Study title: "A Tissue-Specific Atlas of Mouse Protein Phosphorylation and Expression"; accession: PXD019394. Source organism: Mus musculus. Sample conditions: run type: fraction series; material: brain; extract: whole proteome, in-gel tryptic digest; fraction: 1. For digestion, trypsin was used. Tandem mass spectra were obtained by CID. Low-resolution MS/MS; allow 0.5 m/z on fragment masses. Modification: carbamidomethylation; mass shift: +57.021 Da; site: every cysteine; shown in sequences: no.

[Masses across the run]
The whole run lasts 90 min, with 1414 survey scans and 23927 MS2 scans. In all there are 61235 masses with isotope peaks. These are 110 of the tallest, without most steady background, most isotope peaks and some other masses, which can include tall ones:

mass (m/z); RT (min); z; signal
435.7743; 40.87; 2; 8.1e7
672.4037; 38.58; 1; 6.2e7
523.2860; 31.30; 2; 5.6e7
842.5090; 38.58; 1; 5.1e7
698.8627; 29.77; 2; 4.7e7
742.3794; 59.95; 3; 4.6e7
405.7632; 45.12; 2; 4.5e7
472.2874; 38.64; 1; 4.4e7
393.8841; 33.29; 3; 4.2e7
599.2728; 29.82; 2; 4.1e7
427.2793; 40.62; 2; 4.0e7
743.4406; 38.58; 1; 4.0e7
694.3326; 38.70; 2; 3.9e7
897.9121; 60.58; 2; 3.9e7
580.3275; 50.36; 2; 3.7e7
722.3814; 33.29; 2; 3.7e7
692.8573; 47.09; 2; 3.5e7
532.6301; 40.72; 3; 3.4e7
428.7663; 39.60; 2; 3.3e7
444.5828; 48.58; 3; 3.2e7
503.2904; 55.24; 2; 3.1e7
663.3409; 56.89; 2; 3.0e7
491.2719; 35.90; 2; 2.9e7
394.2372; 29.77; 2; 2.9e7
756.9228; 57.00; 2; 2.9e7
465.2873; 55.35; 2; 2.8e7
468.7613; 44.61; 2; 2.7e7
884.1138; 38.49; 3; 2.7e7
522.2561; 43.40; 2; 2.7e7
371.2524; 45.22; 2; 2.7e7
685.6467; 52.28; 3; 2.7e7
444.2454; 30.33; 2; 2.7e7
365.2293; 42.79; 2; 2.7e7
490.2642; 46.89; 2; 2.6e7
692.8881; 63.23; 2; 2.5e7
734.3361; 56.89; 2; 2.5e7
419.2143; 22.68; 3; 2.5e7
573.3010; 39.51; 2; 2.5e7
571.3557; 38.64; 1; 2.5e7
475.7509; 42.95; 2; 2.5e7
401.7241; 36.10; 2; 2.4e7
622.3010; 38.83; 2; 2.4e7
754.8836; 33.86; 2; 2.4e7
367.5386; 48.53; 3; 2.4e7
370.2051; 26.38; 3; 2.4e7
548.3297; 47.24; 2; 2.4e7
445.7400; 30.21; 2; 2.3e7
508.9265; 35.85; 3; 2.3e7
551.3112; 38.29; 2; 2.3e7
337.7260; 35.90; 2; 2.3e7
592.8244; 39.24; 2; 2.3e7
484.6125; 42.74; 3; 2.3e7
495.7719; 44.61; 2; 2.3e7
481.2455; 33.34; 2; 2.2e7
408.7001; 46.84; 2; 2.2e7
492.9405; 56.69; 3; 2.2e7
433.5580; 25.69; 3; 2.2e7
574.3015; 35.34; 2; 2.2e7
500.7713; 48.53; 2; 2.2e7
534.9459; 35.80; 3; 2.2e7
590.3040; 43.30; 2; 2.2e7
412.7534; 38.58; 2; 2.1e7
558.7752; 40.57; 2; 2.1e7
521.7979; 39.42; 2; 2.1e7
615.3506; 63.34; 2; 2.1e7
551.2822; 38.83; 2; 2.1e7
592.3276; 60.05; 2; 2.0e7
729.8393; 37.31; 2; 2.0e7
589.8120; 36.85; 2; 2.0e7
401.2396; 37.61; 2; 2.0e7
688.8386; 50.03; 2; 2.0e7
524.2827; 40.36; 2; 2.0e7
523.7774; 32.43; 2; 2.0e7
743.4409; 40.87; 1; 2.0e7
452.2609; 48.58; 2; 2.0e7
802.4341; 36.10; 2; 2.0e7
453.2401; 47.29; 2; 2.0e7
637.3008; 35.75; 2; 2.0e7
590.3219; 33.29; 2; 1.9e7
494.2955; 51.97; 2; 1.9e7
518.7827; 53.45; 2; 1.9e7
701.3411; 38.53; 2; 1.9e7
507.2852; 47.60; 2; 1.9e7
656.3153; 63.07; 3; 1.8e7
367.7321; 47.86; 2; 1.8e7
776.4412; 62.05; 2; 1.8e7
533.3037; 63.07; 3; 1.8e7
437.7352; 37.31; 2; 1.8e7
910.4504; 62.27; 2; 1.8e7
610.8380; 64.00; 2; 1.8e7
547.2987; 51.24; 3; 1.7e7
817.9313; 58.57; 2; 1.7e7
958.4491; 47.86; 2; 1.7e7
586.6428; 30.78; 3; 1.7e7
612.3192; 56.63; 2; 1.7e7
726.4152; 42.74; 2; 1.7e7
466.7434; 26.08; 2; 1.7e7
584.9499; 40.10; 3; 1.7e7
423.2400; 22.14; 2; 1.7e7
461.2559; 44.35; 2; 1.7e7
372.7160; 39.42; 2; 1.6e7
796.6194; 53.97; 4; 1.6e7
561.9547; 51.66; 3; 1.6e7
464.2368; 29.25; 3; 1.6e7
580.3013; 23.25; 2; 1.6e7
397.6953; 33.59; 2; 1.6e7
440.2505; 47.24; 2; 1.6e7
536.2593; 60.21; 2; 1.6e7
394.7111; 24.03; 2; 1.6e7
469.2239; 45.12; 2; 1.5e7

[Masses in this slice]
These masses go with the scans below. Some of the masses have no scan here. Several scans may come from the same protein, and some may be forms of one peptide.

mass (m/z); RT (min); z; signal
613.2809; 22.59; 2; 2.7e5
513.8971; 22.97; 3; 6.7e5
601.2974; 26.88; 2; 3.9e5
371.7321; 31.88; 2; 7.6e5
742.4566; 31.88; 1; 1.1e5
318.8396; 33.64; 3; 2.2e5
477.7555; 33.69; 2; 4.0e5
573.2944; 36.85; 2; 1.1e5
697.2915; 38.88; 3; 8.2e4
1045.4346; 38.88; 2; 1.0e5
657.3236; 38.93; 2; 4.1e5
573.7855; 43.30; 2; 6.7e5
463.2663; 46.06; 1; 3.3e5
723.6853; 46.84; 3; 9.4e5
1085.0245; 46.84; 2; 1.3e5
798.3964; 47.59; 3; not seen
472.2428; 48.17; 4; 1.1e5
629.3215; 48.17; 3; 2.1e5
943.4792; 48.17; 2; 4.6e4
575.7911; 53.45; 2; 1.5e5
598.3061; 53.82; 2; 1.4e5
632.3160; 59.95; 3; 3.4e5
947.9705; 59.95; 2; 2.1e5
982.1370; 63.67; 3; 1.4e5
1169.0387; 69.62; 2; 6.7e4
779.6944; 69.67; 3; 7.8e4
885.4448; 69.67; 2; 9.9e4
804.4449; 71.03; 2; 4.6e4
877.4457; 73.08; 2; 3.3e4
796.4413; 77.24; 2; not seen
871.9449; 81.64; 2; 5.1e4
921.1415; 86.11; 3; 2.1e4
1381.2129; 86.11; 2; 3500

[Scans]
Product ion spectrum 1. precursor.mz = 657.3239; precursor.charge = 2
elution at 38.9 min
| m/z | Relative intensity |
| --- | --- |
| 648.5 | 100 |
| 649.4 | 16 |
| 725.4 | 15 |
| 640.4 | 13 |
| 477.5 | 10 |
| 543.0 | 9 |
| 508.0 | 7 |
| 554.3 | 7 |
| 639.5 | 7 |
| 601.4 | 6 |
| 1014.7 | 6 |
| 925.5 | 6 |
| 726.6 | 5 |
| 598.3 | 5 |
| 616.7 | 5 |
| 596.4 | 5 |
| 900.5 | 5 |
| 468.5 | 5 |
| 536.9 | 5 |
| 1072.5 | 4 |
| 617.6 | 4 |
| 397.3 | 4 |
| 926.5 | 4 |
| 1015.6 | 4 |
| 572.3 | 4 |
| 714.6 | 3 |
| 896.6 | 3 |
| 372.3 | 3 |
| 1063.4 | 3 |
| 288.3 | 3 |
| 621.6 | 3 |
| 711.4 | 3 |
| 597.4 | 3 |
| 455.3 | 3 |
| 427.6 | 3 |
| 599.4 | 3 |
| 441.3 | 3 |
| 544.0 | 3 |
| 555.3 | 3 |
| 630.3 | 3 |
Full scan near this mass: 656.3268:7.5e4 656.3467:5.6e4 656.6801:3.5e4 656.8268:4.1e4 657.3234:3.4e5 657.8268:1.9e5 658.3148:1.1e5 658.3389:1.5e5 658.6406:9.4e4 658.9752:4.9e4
Assignment: QIM[+15.9949]SLEQAYSK
P(correct): 0.99
Labelled peaks:
mz,ion
372.3,b3-NH3
397.3,y3
468.5,y4
536.9,y9(2+)
572.3,b5-NH3
596.4,y5
648.5,p-H2O(2+)
725.4,y6
726.6,y6 isotope
900.5,b8-NH3
925.5,y8
926.5,y8 isotope
1072.5,y9

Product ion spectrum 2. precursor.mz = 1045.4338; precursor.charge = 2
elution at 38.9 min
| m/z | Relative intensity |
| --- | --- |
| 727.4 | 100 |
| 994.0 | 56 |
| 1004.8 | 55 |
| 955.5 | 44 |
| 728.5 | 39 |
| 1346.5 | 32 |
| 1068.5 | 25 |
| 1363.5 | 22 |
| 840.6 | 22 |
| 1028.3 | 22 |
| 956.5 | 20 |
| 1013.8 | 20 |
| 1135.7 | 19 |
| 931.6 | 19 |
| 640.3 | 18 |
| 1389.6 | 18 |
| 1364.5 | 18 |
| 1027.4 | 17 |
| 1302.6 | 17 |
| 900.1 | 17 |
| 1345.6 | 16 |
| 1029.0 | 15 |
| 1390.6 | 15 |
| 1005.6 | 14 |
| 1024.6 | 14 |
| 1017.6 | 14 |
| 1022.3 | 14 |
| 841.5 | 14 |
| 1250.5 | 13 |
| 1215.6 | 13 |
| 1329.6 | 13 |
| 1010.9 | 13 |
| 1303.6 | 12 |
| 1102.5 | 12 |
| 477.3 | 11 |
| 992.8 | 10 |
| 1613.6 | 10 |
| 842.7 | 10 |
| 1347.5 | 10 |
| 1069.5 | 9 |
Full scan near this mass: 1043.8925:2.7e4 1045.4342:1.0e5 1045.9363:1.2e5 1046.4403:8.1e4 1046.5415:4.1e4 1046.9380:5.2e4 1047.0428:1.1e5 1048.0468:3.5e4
Assignment: NDQDNNSSM[+15.9949]IDISYSQDK
P(correct): 0.99
Labelled peaks:
mz,ion
477.3,y4
640.3,y5
727.4,y6
728.5,y6 isotope
840.6,y7
841.5,y7 isotope
955.5,y8
956.5,y8 isotope
1022.3,b9
1068.5,y9
1069.5,y9 isotope
1215.6,y10
1250.5,b11
1302.6,y11
1303.6,y11 isotope
1345.6,b12-H2O
1346.5,b12-NH3
1347.5,b12-NH3 isotope
1363.5,b12
1364.5,b12 isotope
1389.6,y12
1390.6,y12 isotope
1613.6,b14

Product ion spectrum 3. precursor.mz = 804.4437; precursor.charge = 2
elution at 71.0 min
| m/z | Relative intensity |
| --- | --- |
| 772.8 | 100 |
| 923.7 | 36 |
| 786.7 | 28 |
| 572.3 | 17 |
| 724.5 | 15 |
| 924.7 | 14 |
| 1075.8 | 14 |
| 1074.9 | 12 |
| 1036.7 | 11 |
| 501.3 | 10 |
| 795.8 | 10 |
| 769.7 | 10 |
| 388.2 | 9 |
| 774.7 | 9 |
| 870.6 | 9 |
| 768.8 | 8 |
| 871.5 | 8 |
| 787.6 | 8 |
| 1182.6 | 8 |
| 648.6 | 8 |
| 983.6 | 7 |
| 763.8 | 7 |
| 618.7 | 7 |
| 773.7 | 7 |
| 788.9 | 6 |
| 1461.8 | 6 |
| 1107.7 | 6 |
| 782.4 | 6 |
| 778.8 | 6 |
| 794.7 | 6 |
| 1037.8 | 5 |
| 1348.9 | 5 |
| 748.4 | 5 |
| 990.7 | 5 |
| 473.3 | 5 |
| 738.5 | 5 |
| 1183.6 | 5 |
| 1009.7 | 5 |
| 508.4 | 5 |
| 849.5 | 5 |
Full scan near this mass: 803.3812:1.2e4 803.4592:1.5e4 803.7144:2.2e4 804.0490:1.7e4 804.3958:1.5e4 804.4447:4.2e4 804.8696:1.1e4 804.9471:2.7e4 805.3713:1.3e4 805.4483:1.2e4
Assignment: [-17.0265]-QEM[+15.9949]IAIHSVNLLLK
P(correct): 0.99
Labelled peaks:
mz,ion
388.2,b3
473.3,a4
501.3,b4
572.3,b5
786.7,y7
787.6,y7 isotope
795.8,p-H2O(2+)
923.7,y8
924.7,y8 isotope
1036.7,y9
1037.8,y9 isotope
1107.7,y10
1348.9,b12
1461.8,b13

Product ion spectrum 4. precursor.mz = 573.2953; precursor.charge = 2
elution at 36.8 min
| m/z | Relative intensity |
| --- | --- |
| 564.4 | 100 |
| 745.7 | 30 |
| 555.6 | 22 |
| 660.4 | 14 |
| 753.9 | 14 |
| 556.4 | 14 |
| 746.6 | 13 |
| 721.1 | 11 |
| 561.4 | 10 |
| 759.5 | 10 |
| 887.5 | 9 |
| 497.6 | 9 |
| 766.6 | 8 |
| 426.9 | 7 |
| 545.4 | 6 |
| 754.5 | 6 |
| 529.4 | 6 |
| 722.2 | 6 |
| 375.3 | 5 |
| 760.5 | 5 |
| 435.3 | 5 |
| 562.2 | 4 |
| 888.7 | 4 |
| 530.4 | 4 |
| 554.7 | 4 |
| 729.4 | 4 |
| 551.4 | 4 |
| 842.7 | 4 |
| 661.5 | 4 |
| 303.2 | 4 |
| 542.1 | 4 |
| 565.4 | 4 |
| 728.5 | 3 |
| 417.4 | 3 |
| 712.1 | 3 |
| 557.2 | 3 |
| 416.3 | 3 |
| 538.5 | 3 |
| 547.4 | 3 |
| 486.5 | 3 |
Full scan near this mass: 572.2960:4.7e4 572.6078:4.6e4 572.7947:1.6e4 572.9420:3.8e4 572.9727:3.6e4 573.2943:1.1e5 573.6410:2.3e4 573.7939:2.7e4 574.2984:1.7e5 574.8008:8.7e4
Assignment: NGSQVDAVLDK
P(correct): 0.99
Labelled peaks:
mz,ion
375.3,y3
486.5,b5
545.4,y5
564.4,p-H2O(2+)
660.4,y6
661.5,y6 isotope
754.5,b8-NH3
759.5,y7
760.5,y7 isotope
887.5,y8
888.7,y8 isotope

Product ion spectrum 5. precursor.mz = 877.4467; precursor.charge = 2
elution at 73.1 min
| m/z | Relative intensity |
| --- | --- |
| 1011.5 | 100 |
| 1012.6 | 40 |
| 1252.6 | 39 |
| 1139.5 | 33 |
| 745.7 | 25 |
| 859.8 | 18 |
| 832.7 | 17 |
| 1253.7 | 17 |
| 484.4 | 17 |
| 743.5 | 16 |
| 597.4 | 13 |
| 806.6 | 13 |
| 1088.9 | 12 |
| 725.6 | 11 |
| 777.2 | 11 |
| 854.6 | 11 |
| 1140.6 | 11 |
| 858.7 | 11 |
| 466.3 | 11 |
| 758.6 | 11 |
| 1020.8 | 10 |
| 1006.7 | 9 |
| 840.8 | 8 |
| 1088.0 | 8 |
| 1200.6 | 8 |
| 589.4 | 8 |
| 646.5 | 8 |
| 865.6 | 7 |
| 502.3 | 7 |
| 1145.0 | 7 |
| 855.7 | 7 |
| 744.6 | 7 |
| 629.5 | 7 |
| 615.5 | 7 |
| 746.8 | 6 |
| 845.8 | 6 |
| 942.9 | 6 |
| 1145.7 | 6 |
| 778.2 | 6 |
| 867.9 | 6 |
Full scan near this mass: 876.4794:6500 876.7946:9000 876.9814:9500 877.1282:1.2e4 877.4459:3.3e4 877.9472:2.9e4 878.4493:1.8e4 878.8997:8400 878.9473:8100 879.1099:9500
Assignment: SITTVLQPCSLFMEK
P(correct): 0.99
Labelled peaks:
mz,ion
484.4,b5-H2O
502.3,b5
597.4,b6-H2O
615.5,b6
725.6,b7-H2O
743.5,b7
744.6,b7 isotope
1011.5,y8
1012.6,y8 isotope
1139.5,y9
1140.6,y9 isotope
1200.6,b11
1252.6,y10
1253.7,y10 isotope

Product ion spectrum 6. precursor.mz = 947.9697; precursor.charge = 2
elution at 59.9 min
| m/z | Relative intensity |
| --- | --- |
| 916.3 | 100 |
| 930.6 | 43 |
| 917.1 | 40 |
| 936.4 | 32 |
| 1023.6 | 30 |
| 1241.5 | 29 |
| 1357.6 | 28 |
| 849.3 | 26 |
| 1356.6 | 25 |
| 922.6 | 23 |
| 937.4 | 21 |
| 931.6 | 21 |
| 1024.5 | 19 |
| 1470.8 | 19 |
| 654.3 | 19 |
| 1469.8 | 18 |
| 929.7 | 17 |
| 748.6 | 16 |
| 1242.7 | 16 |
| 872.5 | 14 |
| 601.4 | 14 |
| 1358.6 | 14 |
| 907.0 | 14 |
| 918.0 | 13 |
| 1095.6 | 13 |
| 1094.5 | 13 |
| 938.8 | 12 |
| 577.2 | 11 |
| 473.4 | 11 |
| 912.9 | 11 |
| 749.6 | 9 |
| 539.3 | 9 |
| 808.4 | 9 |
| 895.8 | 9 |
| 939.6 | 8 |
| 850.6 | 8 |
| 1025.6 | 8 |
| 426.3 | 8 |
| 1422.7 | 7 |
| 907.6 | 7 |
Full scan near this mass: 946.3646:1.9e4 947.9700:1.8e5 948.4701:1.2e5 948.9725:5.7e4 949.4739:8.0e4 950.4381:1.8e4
Assignment: PTGGIIDM[+15.9949]ASSTFQGIQR
P(correct): 0.99
Labelled peaks:
mz,ion
426.3,b5
473.4,y4
539.3,b6
601.4,y5
654.3,b7
748.6,y6
749.6,y6 isotope
849.3,y7 or y16(2+)
872.5,b9
936.4,y8
937.4,y8 isotope
938.8,p-H2O(2+)
1023.6,y9
1024.5,y9 isotope
1094.5,y10
1241.5,y11
1242.7,y11 isotope
1356.6,y12
1422.7,b14
1469.8,y13
1470.8,y13 isotope

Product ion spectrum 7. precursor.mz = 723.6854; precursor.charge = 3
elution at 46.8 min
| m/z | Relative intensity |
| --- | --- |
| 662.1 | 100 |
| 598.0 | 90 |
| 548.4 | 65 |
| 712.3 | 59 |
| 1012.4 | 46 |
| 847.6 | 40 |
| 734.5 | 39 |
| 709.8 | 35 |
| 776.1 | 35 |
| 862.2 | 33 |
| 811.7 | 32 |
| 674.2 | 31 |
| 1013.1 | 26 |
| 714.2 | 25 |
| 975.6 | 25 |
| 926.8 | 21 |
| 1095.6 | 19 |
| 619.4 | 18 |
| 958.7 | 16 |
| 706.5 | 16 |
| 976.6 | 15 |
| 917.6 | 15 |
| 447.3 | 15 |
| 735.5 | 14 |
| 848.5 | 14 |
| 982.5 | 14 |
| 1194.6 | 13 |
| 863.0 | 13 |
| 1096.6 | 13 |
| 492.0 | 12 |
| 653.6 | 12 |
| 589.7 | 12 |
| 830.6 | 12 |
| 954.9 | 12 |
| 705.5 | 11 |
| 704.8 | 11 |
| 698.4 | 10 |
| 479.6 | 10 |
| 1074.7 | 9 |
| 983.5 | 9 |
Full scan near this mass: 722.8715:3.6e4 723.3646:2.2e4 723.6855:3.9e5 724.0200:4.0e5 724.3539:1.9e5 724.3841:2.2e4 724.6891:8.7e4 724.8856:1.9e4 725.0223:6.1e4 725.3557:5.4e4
Assignment: NPSASHSDSVLVQIDATEGNK
P(correct): 0.99
Labelled peaks:
mz,ion
447.3,y4
492.0,b10(2+)
548.4,y5
598.0,b12(2+)
619.4,y6
662.1,b13(2+)
734.5,y7
735.5,y7 isotope
776.1,b15(2+)
811.7,b16(2+)
847.6,y8
848.5,y8 isotope
862.2,b17(2+)
917.6,b18-H2O(2+)
954.9,b19(2+)
975.6,y9
976.6,y9 isotope
982.5,b10
983.5,b10 isotope
1012.4,b20(2+)
1074.7,y10
1095.6,b11
1096.6,b11 isotope
1194.6,b12

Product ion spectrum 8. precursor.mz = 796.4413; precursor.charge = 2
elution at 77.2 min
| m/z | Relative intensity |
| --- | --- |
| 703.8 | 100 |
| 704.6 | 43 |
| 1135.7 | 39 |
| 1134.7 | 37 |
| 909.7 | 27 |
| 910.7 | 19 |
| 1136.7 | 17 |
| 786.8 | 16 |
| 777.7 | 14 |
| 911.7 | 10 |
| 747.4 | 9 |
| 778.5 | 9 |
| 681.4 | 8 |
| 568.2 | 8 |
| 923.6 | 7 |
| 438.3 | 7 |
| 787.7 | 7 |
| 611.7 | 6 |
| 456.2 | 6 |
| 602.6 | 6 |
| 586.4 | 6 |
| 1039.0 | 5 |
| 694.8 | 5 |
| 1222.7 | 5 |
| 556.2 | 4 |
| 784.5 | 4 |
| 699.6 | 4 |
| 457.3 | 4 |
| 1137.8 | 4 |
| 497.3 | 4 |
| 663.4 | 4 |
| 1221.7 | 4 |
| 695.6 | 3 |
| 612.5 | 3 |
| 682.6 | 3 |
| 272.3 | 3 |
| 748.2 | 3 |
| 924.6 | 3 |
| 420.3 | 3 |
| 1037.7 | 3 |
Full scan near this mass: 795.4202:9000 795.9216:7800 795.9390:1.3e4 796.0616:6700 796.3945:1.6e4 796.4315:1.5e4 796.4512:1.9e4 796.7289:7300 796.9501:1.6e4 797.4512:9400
Against scan 3, the neutral mass is about 16.00 Da lighter. The peaks in common include that scan's y7 and y8. Shifted by that mass: that scan's b5 to 556.2.
Assignment: [-17.0265]-QEMIAIHSVNLLLK
P(correct): 0.65
Labelled peaks:
mz,ion
556.2,b5
681.4,y6-H2O
699.6,y6
786.8,y7
923.6,y8
924.6,y8 isotope

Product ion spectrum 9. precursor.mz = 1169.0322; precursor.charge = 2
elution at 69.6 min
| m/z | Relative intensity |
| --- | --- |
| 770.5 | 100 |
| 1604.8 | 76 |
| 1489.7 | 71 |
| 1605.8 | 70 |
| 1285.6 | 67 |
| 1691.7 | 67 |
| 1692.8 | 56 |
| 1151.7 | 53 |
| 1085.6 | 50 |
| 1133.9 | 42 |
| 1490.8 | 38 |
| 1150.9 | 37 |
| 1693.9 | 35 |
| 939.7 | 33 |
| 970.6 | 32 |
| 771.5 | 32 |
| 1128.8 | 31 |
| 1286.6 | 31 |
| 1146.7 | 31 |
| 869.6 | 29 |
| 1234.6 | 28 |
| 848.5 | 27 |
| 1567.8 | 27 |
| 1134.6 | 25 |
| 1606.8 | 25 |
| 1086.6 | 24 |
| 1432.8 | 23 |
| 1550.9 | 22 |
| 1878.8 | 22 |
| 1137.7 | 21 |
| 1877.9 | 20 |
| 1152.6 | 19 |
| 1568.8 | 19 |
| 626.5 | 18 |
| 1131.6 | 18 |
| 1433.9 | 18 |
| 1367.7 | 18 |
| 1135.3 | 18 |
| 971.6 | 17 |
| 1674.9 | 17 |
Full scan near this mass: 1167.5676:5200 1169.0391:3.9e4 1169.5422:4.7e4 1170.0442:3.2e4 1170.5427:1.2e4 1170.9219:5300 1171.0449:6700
Assignment: ISTSAWSN[+0.9840]GFSLDTVGSYGCVK
P(correct): 0.98
Labelled peaks:
mz,ion
626.5,y5
770.5,y7
771.5,y7 isotope
848.5,b8
869.6,y8
939.7,y17(2+)
970.6,y9
971.6,y9 isotope
1085.6,y10
1086.6,y10 isotope
1234.6,b12-H2O
1285.6,y12
1286.6,y12 isotope
1367.7,b13
1432.8,y13
1433.9,y13 isotope
1489.7,y14
1490.8,y14 isotope
1550.9,b15-NH3
1567.8,b15
1568.8,b15 isotope
1604.8,y15
1605.8,y15 isotope
1691.7,y16
1692.8,y16 isotope
1877.9,y17
1878.8,y17 isotope

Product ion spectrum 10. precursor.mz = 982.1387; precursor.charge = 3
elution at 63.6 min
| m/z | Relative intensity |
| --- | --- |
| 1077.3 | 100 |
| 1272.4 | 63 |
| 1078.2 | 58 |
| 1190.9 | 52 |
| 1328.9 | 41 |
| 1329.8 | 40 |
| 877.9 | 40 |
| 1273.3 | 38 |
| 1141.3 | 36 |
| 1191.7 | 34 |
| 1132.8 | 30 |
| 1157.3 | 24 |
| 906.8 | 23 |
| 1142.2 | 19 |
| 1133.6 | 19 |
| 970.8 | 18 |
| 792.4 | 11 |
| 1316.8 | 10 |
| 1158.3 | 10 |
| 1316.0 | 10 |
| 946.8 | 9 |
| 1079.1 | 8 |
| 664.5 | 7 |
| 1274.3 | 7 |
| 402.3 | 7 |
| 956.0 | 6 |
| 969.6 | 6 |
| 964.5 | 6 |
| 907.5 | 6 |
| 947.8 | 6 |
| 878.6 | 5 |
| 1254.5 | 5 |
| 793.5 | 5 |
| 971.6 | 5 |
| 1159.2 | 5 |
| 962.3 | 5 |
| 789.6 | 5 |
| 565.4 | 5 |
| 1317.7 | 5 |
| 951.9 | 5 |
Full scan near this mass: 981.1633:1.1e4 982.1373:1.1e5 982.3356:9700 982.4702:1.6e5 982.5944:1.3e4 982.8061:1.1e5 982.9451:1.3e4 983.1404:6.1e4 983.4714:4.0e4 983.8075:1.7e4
Assignment: CQLYVQPAGGLEQQYTHSSTYISWK
P(correct): 0.90
Labelled peaks:
mz,ion
565.4,b4
664.5,b5
792.4,b6
793.5,b6 isotope
964.5,y16(2+)
1077.3,y19(2+)
1141.3,y20(2+)
1190.9,y21(2+)
1272.4,y22(2+)
1316.8,b12
1317.7,b12 isotope
1328.9,y23(2+)

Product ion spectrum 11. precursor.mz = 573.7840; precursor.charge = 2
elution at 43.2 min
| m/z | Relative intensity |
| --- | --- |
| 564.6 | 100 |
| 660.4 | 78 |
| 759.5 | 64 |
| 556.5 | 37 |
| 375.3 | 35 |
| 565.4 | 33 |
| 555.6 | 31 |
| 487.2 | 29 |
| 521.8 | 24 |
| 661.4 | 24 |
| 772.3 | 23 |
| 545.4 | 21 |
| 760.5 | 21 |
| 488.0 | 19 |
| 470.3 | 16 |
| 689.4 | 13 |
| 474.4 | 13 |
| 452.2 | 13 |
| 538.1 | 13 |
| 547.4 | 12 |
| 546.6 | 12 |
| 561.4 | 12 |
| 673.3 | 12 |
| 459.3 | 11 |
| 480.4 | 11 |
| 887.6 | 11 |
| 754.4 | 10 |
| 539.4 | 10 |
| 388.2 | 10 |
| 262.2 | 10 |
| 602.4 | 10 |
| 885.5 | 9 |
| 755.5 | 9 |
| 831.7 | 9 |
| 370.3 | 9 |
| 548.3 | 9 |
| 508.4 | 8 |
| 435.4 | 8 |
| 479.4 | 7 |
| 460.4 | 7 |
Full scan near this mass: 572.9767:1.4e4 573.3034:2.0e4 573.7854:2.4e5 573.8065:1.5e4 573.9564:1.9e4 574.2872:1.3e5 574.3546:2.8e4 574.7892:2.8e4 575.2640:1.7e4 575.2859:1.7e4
Relative to scan 4, the neutral mass is about 0.98 Da heavier. The peaks in common include scan 4's y3, y5, y6, y7 and y8.
Assignment: N[+0.9840]GSQVDAVLDK
P(correct): 0.98
Labelled peaks:
mz,ion
262.2,y2
370.3,b4-H2O
375.3,y3
388.2,b4
435.4,y8-H2O(2+)
470.3,b5-NH3
474.4,y4
487.2,b5
545.4,y5
564.6,p-H2O(2+)
602.4,b6
660.4,y6
661.4,y6 isotope
673.3,b7
754.4,b8-H2O
759.5,y7
760.5,y7 isotope
772.3,b8
885.5,b9
887.6,y8

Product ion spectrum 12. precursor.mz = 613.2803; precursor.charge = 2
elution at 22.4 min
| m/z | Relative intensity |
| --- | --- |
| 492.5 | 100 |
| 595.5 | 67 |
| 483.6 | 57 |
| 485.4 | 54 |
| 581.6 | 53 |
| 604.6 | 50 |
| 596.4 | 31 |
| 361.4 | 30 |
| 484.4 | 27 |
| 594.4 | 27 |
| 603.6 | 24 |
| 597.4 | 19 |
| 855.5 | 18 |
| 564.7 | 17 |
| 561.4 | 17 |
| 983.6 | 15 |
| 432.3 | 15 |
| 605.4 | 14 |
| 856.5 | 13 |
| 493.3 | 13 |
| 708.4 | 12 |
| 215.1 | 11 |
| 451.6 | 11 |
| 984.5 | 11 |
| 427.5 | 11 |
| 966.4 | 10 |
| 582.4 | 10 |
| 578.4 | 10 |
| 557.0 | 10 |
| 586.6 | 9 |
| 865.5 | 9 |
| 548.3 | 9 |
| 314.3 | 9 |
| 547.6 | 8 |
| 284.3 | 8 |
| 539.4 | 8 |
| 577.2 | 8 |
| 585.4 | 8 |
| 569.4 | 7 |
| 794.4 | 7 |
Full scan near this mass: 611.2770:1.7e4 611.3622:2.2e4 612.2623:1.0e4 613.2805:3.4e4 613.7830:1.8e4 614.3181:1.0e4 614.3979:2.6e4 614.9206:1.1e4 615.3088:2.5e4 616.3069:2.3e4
Assignment: LEQM[+15.9949]M[+15.9949]EASVR
P(correct): 0.99
Labelled peaks:
mz,ion
215.1,a2
361.4,y3
432.3,y4
492.5,y8(2+)
557.0,y9(2+)
561.4,y5
604.6,p-H2O(2+)
708.4,y6
794.4,b6
855.5,y7
865.5,b7
983.6,y8
984.5,y8 isotope

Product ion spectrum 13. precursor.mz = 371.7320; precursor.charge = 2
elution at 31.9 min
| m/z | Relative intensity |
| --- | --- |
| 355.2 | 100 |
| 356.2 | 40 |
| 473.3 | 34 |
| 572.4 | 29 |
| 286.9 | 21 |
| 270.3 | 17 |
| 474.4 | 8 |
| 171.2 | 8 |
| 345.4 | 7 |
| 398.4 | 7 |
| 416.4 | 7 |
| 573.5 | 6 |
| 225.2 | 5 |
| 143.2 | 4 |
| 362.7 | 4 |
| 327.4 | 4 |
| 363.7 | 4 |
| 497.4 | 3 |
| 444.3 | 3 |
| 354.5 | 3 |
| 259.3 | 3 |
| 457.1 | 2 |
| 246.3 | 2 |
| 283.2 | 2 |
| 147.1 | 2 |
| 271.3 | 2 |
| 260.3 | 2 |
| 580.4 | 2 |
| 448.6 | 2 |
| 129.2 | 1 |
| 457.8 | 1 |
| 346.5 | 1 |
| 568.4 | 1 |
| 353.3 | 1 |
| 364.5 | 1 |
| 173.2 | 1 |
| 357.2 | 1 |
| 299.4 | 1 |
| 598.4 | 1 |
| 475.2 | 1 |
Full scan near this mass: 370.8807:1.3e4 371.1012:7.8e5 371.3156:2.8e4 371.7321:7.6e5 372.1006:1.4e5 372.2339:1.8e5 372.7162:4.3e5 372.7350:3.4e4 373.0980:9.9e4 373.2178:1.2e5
Assignment: GLVGAVAR
P(correct): 0.99
Labelled peaks:
mz,ion
143.2,a2
171.2,b2
246.3,y2
270.3,b3
286.9,y6(2+)
345.4,y3
398.4,b5
416.4,y4
473.3,y5
474.4,y5 isotope
497.4,b6
572.4,y6
573.5,y6 isotope

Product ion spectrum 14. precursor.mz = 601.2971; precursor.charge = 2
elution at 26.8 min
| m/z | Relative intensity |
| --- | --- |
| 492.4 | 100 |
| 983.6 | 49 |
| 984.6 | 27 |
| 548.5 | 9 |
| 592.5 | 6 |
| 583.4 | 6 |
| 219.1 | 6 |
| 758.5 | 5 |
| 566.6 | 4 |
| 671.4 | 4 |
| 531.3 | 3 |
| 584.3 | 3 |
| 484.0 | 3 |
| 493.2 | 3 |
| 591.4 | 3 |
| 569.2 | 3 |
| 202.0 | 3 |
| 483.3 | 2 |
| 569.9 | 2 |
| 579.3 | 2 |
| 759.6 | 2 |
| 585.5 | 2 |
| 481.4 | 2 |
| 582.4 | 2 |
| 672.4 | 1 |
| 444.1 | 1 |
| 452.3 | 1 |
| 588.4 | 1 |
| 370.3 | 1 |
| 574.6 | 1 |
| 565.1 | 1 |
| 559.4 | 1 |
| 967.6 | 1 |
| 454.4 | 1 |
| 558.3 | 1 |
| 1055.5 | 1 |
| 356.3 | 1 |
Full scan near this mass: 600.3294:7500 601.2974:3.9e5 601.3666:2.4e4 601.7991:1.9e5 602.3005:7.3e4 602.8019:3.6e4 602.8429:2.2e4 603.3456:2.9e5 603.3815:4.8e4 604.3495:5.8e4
Assignment: AM[+15.9949]PQSPENIAK
P(correct): 0.99
Labelled peaks:
mz,ion
219.1,b2
492.4,y9(2+)
531.3,b5
592.5,p-H2O(2+)
671.4,y6
672.4,y6 isotope
758.5,y7
759.6,y7 isotope
983.6,y9
1055.5,b10

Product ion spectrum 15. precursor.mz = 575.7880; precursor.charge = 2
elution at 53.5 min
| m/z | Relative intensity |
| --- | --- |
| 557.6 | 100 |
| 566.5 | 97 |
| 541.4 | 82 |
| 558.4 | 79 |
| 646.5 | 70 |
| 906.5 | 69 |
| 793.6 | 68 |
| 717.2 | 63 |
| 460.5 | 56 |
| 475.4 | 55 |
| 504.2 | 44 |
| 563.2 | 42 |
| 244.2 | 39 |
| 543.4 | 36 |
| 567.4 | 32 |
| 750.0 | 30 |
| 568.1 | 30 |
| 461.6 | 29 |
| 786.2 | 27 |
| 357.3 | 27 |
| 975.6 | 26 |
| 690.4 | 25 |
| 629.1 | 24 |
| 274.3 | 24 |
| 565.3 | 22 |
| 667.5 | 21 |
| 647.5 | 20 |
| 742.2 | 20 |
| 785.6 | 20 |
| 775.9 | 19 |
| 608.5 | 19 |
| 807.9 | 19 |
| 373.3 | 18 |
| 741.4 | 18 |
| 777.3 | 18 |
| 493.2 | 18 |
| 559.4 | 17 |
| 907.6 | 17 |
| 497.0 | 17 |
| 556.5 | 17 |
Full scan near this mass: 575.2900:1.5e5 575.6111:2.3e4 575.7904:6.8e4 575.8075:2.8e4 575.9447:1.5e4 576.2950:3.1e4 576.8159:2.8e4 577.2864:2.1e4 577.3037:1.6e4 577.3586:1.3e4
Assignment: DQLM[+15.9949]WSVVR picked at isotope +1
P(correct): 0.99
Labelled peaks:
mz,ion
244.2,b2
274.3,y2
357.3,b3
373.3,y3
460.5,y4
504.2,b4
566.5,p-H2O(2+)
646.5,y5
647.5,y5 isotope
690.4,b5
777.3,b6
793.6,y6
906.5,y7
907.6,y7 isotope
975.6,b8

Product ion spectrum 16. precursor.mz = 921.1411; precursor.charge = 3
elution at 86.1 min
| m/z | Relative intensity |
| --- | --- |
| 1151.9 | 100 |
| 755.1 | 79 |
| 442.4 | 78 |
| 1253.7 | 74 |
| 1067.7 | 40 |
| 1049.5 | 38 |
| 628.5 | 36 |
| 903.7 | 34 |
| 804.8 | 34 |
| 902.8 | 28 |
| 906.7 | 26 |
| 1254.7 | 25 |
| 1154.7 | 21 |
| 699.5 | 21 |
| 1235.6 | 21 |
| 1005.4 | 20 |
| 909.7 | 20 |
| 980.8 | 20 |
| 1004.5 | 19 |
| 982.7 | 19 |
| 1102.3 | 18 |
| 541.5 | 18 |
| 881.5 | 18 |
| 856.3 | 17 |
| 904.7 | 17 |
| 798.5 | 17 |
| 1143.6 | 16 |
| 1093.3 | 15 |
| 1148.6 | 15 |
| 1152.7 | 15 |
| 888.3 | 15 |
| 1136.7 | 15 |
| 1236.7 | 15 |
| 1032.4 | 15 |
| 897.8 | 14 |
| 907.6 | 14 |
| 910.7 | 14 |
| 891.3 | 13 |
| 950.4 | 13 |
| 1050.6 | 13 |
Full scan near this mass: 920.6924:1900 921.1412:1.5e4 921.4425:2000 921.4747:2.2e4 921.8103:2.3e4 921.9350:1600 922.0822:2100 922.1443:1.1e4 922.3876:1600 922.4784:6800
Assignment: QESSLFTLTFVPYGYTEVASVPVAR
P(correct): 0.90
Labelled peaks:
mz,ion
442.4,y4
541.5,y5
628.5,y6
699.5,y7
755.1,y14(2+)
798.5,y8
804.8,y15(2+)
906.7,b8
907.6,b8 isotope
982.7,b17(2+)
1032.4,b18(2+)
1067.7,b19(2+)
1102.3,b20-H2O(2+)
1136.7,b10-H2O
1151.9,b21-H2O(2+)
1154.7,b10
1253.7,b11
1254.7,b11 isotope

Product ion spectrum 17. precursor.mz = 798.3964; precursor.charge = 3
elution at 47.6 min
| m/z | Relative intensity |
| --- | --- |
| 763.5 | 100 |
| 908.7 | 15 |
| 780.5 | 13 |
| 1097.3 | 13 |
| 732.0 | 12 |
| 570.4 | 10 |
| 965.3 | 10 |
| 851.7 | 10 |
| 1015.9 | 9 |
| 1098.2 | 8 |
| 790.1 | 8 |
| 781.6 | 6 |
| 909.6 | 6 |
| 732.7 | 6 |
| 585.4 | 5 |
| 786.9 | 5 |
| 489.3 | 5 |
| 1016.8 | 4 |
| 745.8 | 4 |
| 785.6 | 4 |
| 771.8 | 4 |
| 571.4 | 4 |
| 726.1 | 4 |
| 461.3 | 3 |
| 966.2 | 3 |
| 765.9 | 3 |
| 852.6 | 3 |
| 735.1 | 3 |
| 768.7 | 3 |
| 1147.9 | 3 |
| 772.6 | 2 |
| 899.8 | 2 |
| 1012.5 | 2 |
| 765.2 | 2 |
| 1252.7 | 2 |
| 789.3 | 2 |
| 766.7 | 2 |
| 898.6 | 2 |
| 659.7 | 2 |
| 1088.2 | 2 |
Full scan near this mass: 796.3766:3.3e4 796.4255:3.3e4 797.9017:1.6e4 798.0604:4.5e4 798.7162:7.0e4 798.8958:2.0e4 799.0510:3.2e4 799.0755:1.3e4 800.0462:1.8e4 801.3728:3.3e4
Assignment: none found

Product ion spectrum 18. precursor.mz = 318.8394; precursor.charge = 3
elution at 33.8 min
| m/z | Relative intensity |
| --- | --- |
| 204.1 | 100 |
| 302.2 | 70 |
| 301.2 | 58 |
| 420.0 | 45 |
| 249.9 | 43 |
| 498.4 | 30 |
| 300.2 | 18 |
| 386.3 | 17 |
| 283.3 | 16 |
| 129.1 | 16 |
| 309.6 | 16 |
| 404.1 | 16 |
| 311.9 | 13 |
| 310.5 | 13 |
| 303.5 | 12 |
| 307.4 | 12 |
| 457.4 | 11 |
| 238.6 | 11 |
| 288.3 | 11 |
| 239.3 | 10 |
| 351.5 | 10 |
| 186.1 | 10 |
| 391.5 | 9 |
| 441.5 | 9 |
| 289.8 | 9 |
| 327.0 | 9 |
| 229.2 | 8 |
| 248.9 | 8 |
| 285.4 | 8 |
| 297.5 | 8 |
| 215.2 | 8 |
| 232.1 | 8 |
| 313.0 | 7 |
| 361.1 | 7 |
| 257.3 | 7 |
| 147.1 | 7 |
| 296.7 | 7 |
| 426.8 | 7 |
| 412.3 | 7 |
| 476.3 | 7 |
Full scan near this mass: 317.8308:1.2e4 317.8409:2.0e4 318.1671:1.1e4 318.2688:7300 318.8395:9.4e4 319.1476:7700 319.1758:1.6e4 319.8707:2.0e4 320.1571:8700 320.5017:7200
Assignment: KEGAAGFFK
P(correct): 0.90
Labelled peaks:
mz,ion
147.1,y1
229.2,b5(2+)
248.9,b6-H2O(2+)
249.9,y4(2+)
285.4,y5(2+)
386.3,b4
441.5,y3
457.4,b5
498.4,y4

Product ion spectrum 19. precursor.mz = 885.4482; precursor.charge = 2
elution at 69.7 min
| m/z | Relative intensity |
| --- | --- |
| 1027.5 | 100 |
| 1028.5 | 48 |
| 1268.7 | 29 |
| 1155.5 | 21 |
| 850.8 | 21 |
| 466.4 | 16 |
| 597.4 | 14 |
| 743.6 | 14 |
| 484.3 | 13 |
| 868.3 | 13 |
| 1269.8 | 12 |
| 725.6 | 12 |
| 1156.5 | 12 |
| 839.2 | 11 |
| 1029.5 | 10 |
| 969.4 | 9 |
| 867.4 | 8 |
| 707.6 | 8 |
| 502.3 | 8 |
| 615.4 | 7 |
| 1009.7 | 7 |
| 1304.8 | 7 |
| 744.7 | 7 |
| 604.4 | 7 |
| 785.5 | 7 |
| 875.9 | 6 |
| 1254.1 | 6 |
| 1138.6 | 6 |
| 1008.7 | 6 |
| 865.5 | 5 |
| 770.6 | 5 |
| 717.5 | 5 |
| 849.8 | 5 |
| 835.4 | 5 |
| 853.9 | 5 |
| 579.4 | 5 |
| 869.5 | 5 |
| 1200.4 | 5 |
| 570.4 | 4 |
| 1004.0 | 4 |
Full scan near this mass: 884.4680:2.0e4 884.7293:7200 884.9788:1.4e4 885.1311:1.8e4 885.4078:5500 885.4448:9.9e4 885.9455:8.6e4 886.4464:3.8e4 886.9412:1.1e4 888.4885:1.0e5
Compared with scan 5, this peptide measures about 16.00 Da heavier. The peaks in common include that scan's b5, b6 and b7. Moved by the same mass: scan 5's y8 to 1027.5, y9 to 1155.5, y10 to 1268.7.
Assignment: SITTVLQPCSLFM[+15.9949]EK
P(correct): 0.90
Labelled peaks:
mz,ion
484.3,b5-H2O
502.3,b5
570.4,y4
597.4,b6-H2O
615.4,b6
743.6,b7
744.7,b7 isotope
770.6,y6
785.5,y13(2+)
1027.5,y8
1028.5,y8 isotope
1138.6,y9-NH3
1155.5,y9
1156.5,y9 isotope
1268.7,y10
1269.8,y10 isotope

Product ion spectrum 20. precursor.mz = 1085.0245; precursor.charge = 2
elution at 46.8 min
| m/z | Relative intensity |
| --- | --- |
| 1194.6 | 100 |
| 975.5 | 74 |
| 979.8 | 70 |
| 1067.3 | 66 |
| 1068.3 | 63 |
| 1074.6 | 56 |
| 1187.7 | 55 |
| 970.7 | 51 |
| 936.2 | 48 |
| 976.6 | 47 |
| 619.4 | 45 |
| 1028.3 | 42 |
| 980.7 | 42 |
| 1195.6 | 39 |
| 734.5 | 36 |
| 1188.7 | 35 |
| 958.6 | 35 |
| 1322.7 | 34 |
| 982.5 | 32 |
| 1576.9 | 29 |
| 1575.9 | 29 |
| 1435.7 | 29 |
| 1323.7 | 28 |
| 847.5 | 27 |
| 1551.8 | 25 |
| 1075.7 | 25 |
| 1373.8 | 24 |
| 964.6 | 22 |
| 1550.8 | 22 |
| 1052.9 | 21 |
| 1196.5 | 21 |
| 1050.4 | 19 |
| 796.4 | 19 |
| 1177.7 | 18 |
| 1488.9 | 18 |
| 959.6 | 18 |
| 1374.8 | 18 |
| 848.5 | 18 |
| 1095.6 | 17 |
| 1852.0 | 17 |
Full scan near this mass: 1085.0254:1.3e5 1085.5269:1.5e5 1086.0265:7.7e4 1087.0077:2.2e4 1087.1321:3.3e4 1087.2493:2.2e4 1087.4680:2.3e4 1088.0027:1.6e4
The same neutral mass as scan 7, in a different charge state and at about the same time. The peaks in common include scan 7's b10, b11, b12, y6, y7, y8, y9 and y10.
Assignment: NPSASHSDSVLVQIDATEGNK
P(correct): 0.99
Labelled peaks:
mz,ion
619.4,y6
734.5,y7
796.4,b8
847.5,y8
848.5,y8 isotope
936.2,y18(2+)
975.5,y9
976.6,y9 isotope
979.8,y19(2+)
982.5,b10
1028.3,y20(2+)
1074.6,y10
1075.7,y10 isotope
1095.6,b11
1177.7,b12-NH3
1187.7,y11
1188.7,y11 isotope
1194.6,b12
1195.6,b12 isotope
1322.7,b13
1323.7,b13 isotope
1373.8,y13
1374.8,y13 isotope
1435.7,b14
1488.9,y14
1550.8,b15
1551.8,b15 isotope
1575.9,y15
1576.9,y15 isotope
1852.0,b18

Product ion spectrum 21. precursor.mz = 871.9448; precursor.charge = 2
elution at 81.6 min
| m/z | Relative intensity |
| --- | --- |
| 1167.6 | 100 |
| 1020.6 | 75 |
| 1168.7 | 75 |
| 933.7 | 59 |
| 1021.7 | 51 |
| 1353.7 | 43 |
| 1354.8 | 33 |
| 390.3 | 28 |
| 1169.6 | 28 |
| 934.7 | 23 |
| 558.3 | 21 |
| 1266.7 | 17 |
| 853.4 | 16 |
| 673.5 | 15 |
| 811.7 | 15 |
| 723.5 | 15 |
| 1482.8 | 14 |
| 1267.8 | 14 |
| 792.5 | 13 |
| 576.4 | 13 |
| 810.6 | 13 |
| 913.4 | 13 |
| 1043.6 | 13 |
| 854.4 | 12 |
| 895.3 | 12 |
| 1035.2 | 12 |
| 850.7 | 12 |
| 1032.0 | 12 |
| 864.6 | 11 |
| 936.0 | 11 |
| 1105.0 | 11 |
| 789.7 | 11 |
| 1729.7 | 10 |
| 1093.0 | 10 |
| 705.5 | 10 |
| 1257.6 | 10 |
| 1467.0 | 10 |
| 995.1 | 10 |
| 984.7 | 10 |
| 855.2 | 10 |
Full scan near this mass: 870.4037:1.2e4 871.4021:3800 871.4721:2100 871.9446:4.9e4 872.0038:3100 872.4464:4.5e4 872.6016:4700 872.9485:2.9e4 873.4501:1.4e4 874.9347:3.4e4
Assignment: M[+15.9949]ELSVFSPYWLINK
P(correct): 0.99
Labelled peaks:
mz,ion
390.3,b3
558.3,b5-H2O
576.4,b5
673.5,y5
705.5,b6-H2O
723.5,b6
789.7,y13-H2O(2+)
792.5,b7-H2O
810.6,b7
933.7,y7
934.7,y7 isotope
1020.6,y8
1021.7,y8 isotope
1167.6,y9
1168.7,y9 isotope
1266.7,y10
1267.8,y10 isotope
1353.7,y11
1354.8,y11 isotope
1467.0,y12
1482.8,b12

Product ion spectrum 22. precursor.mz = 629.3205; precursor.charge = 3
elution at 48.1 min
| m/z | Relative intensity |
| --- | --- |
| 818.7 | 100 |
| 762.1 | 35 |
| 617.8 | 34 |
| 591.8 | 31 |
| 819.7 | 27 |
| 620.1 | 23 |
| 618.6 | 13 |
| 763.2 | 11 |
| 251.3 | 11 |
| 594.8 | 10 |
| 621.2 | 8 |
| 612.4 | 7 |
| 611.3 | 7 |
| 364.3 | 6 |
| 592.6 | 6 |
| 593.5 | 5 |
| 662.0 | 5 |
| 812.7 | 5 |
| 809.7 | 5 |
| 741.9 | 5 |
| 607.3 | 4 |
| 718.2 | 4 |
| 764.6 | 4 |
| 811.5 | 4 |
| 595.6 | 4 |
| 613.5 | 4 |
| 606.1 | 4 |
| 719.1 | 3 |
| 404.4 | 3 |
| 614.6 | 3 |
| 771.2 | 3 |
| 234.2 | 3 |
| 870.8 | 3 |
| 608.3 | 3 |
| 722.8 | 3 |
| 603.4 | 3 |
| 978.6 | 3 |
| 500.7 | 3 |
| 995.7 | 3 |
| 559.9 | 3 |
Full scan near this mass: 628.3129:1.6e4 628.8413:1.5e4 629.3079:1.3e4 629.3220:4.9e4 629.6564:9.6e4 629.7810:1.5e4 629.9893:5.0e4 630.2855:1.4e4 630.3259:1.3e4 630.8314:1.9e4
Assignment: LHLSLSLGSGGEESDKEK
P(correct): 0.99
Labelled peaks:
mz,ion
251.3,b2
364.3,b3
404.4,y3
591.8,y17(3+)
662.0,y13(2+)
741.9,b15(2+)
762.1,y15(2+)
764.6,b7
818.7,y16(2+)
870.8,b17(2+)
978.6,y9

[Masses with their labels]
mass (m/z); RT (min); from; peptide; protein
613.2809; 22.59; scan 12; LEQM[+15.9949]M[+15.9949]EASVR; Vps13c
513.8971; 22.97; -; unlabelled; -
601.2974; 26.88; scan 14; AM[+15.9949]PQSPENIAK; Vps13c
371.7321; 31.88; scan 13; GLVGAVAR; Vps13c
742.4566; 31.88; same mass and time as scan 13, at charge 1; GLVGAVAR; Vps13c
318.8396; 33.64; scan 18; KEGAAGFFK; Vps13c (or a close relative)
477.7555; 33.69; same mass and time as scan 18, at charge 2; KEGAAGFFK; Vps13c (or a close relative)
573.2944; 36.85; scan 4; NGSQVDAVLDK; Vps13c
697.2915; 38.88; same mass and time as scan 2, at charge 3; NDQDNNSSM[+15.9949]IDISYSQDK; Vps13c
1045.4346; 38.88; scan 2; NDQDNNSSM[+15.9949]IDISYSQDK; Vps13c
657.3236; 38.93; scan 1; QIM[+15.9949]SLEQAYSK; Vps13c
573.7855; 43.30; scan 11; N[+0.9840]GSQVDAVLDK; Vps13c
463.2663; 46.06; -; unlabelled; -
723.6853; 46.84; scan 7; NPSASHSDSVLVQIDATEGNK; Vps13c
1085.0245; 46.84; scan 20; NPSASHSDSVLVQIDATEGNK; Vps13c
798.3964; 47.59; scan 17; unlabelled; -
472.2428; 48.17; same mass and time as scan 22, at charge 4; LHLSLSLGSGGEESDKEK; Vps13c
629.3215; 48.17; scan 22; LHLSLSLGSGGEESDKEK; Vps13c
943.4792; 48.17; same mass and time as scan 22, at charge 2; LHLSLSLGSGGEESDKEK; Vps13c
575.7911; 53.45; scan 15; DQLM[+15.9949]WSVVR picked at isotope +1; Vps13c
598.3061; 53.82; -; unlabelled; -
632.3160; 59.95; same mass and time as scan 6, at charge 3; PTGGIIDM[+15.9949]ASSTFQGIQR; Vps13c
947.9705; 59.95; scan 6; PTGGIIDM[+15.9949]ASSTFQGIQR; Vps13c
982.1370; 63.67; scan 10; CQLYVQPAGGLEQQYTHSSTYISWK; Vps13c
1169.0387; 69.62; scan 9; ISTSAWSN[+0.9840]GFSLDTVGSYGCVK; Vps13c
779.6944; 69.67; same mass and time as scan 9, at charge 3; ISTSAWSN[+0.9840]GFSLDTVGSYGCVK; Vps13c
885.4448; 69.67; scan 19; SITTVLQPCSLFM[+15.9949]EK; Vps13c
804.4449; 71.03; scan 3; [-17.0265]-QEM[+15.9949]IAIHSVNLLLK; Vps13c
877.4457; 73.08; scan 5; SITTVLQPCSLFMEK; Vps13c
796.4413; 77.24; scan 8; [-17.0265]-QEMIAIHSVNLLLK (uncertain); Vps13c, if the peptide is right
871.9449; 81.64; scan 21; M[+15.9949]ELSVFSPYWLINK; Vps13c
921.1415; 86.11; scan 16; QESSLFTLTFVPYGYTEVASVPVAR; Vps13c
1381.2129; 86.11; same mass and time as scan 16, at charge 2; QESSLFTLTFVPYGYTEVASVPVAR; Vps13c

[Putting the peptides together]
- Scans 1, 2, 3, 4, 5, 6, 7, 9, 10, 11, 12, 13, 14, 15, 16, 18, 19, 20, 21 and 22: 17 peptides of Intermembrane lipid transfer protein VPS13C (Vps13c, Q8BX70). These scans cover residues 2014-2042, 2062-2072, 2138-2147, 2164-2178, 2478-2502, 2512-2532, 2583-2607, 2759-2772, 2815-2836, 3129-3139, 3330-3361, 3390-3398, 3540-3548 and 3553-3578 of its 3748 residues. 1 of the peptides could also come from a close relative. Scan 8 may belong here too.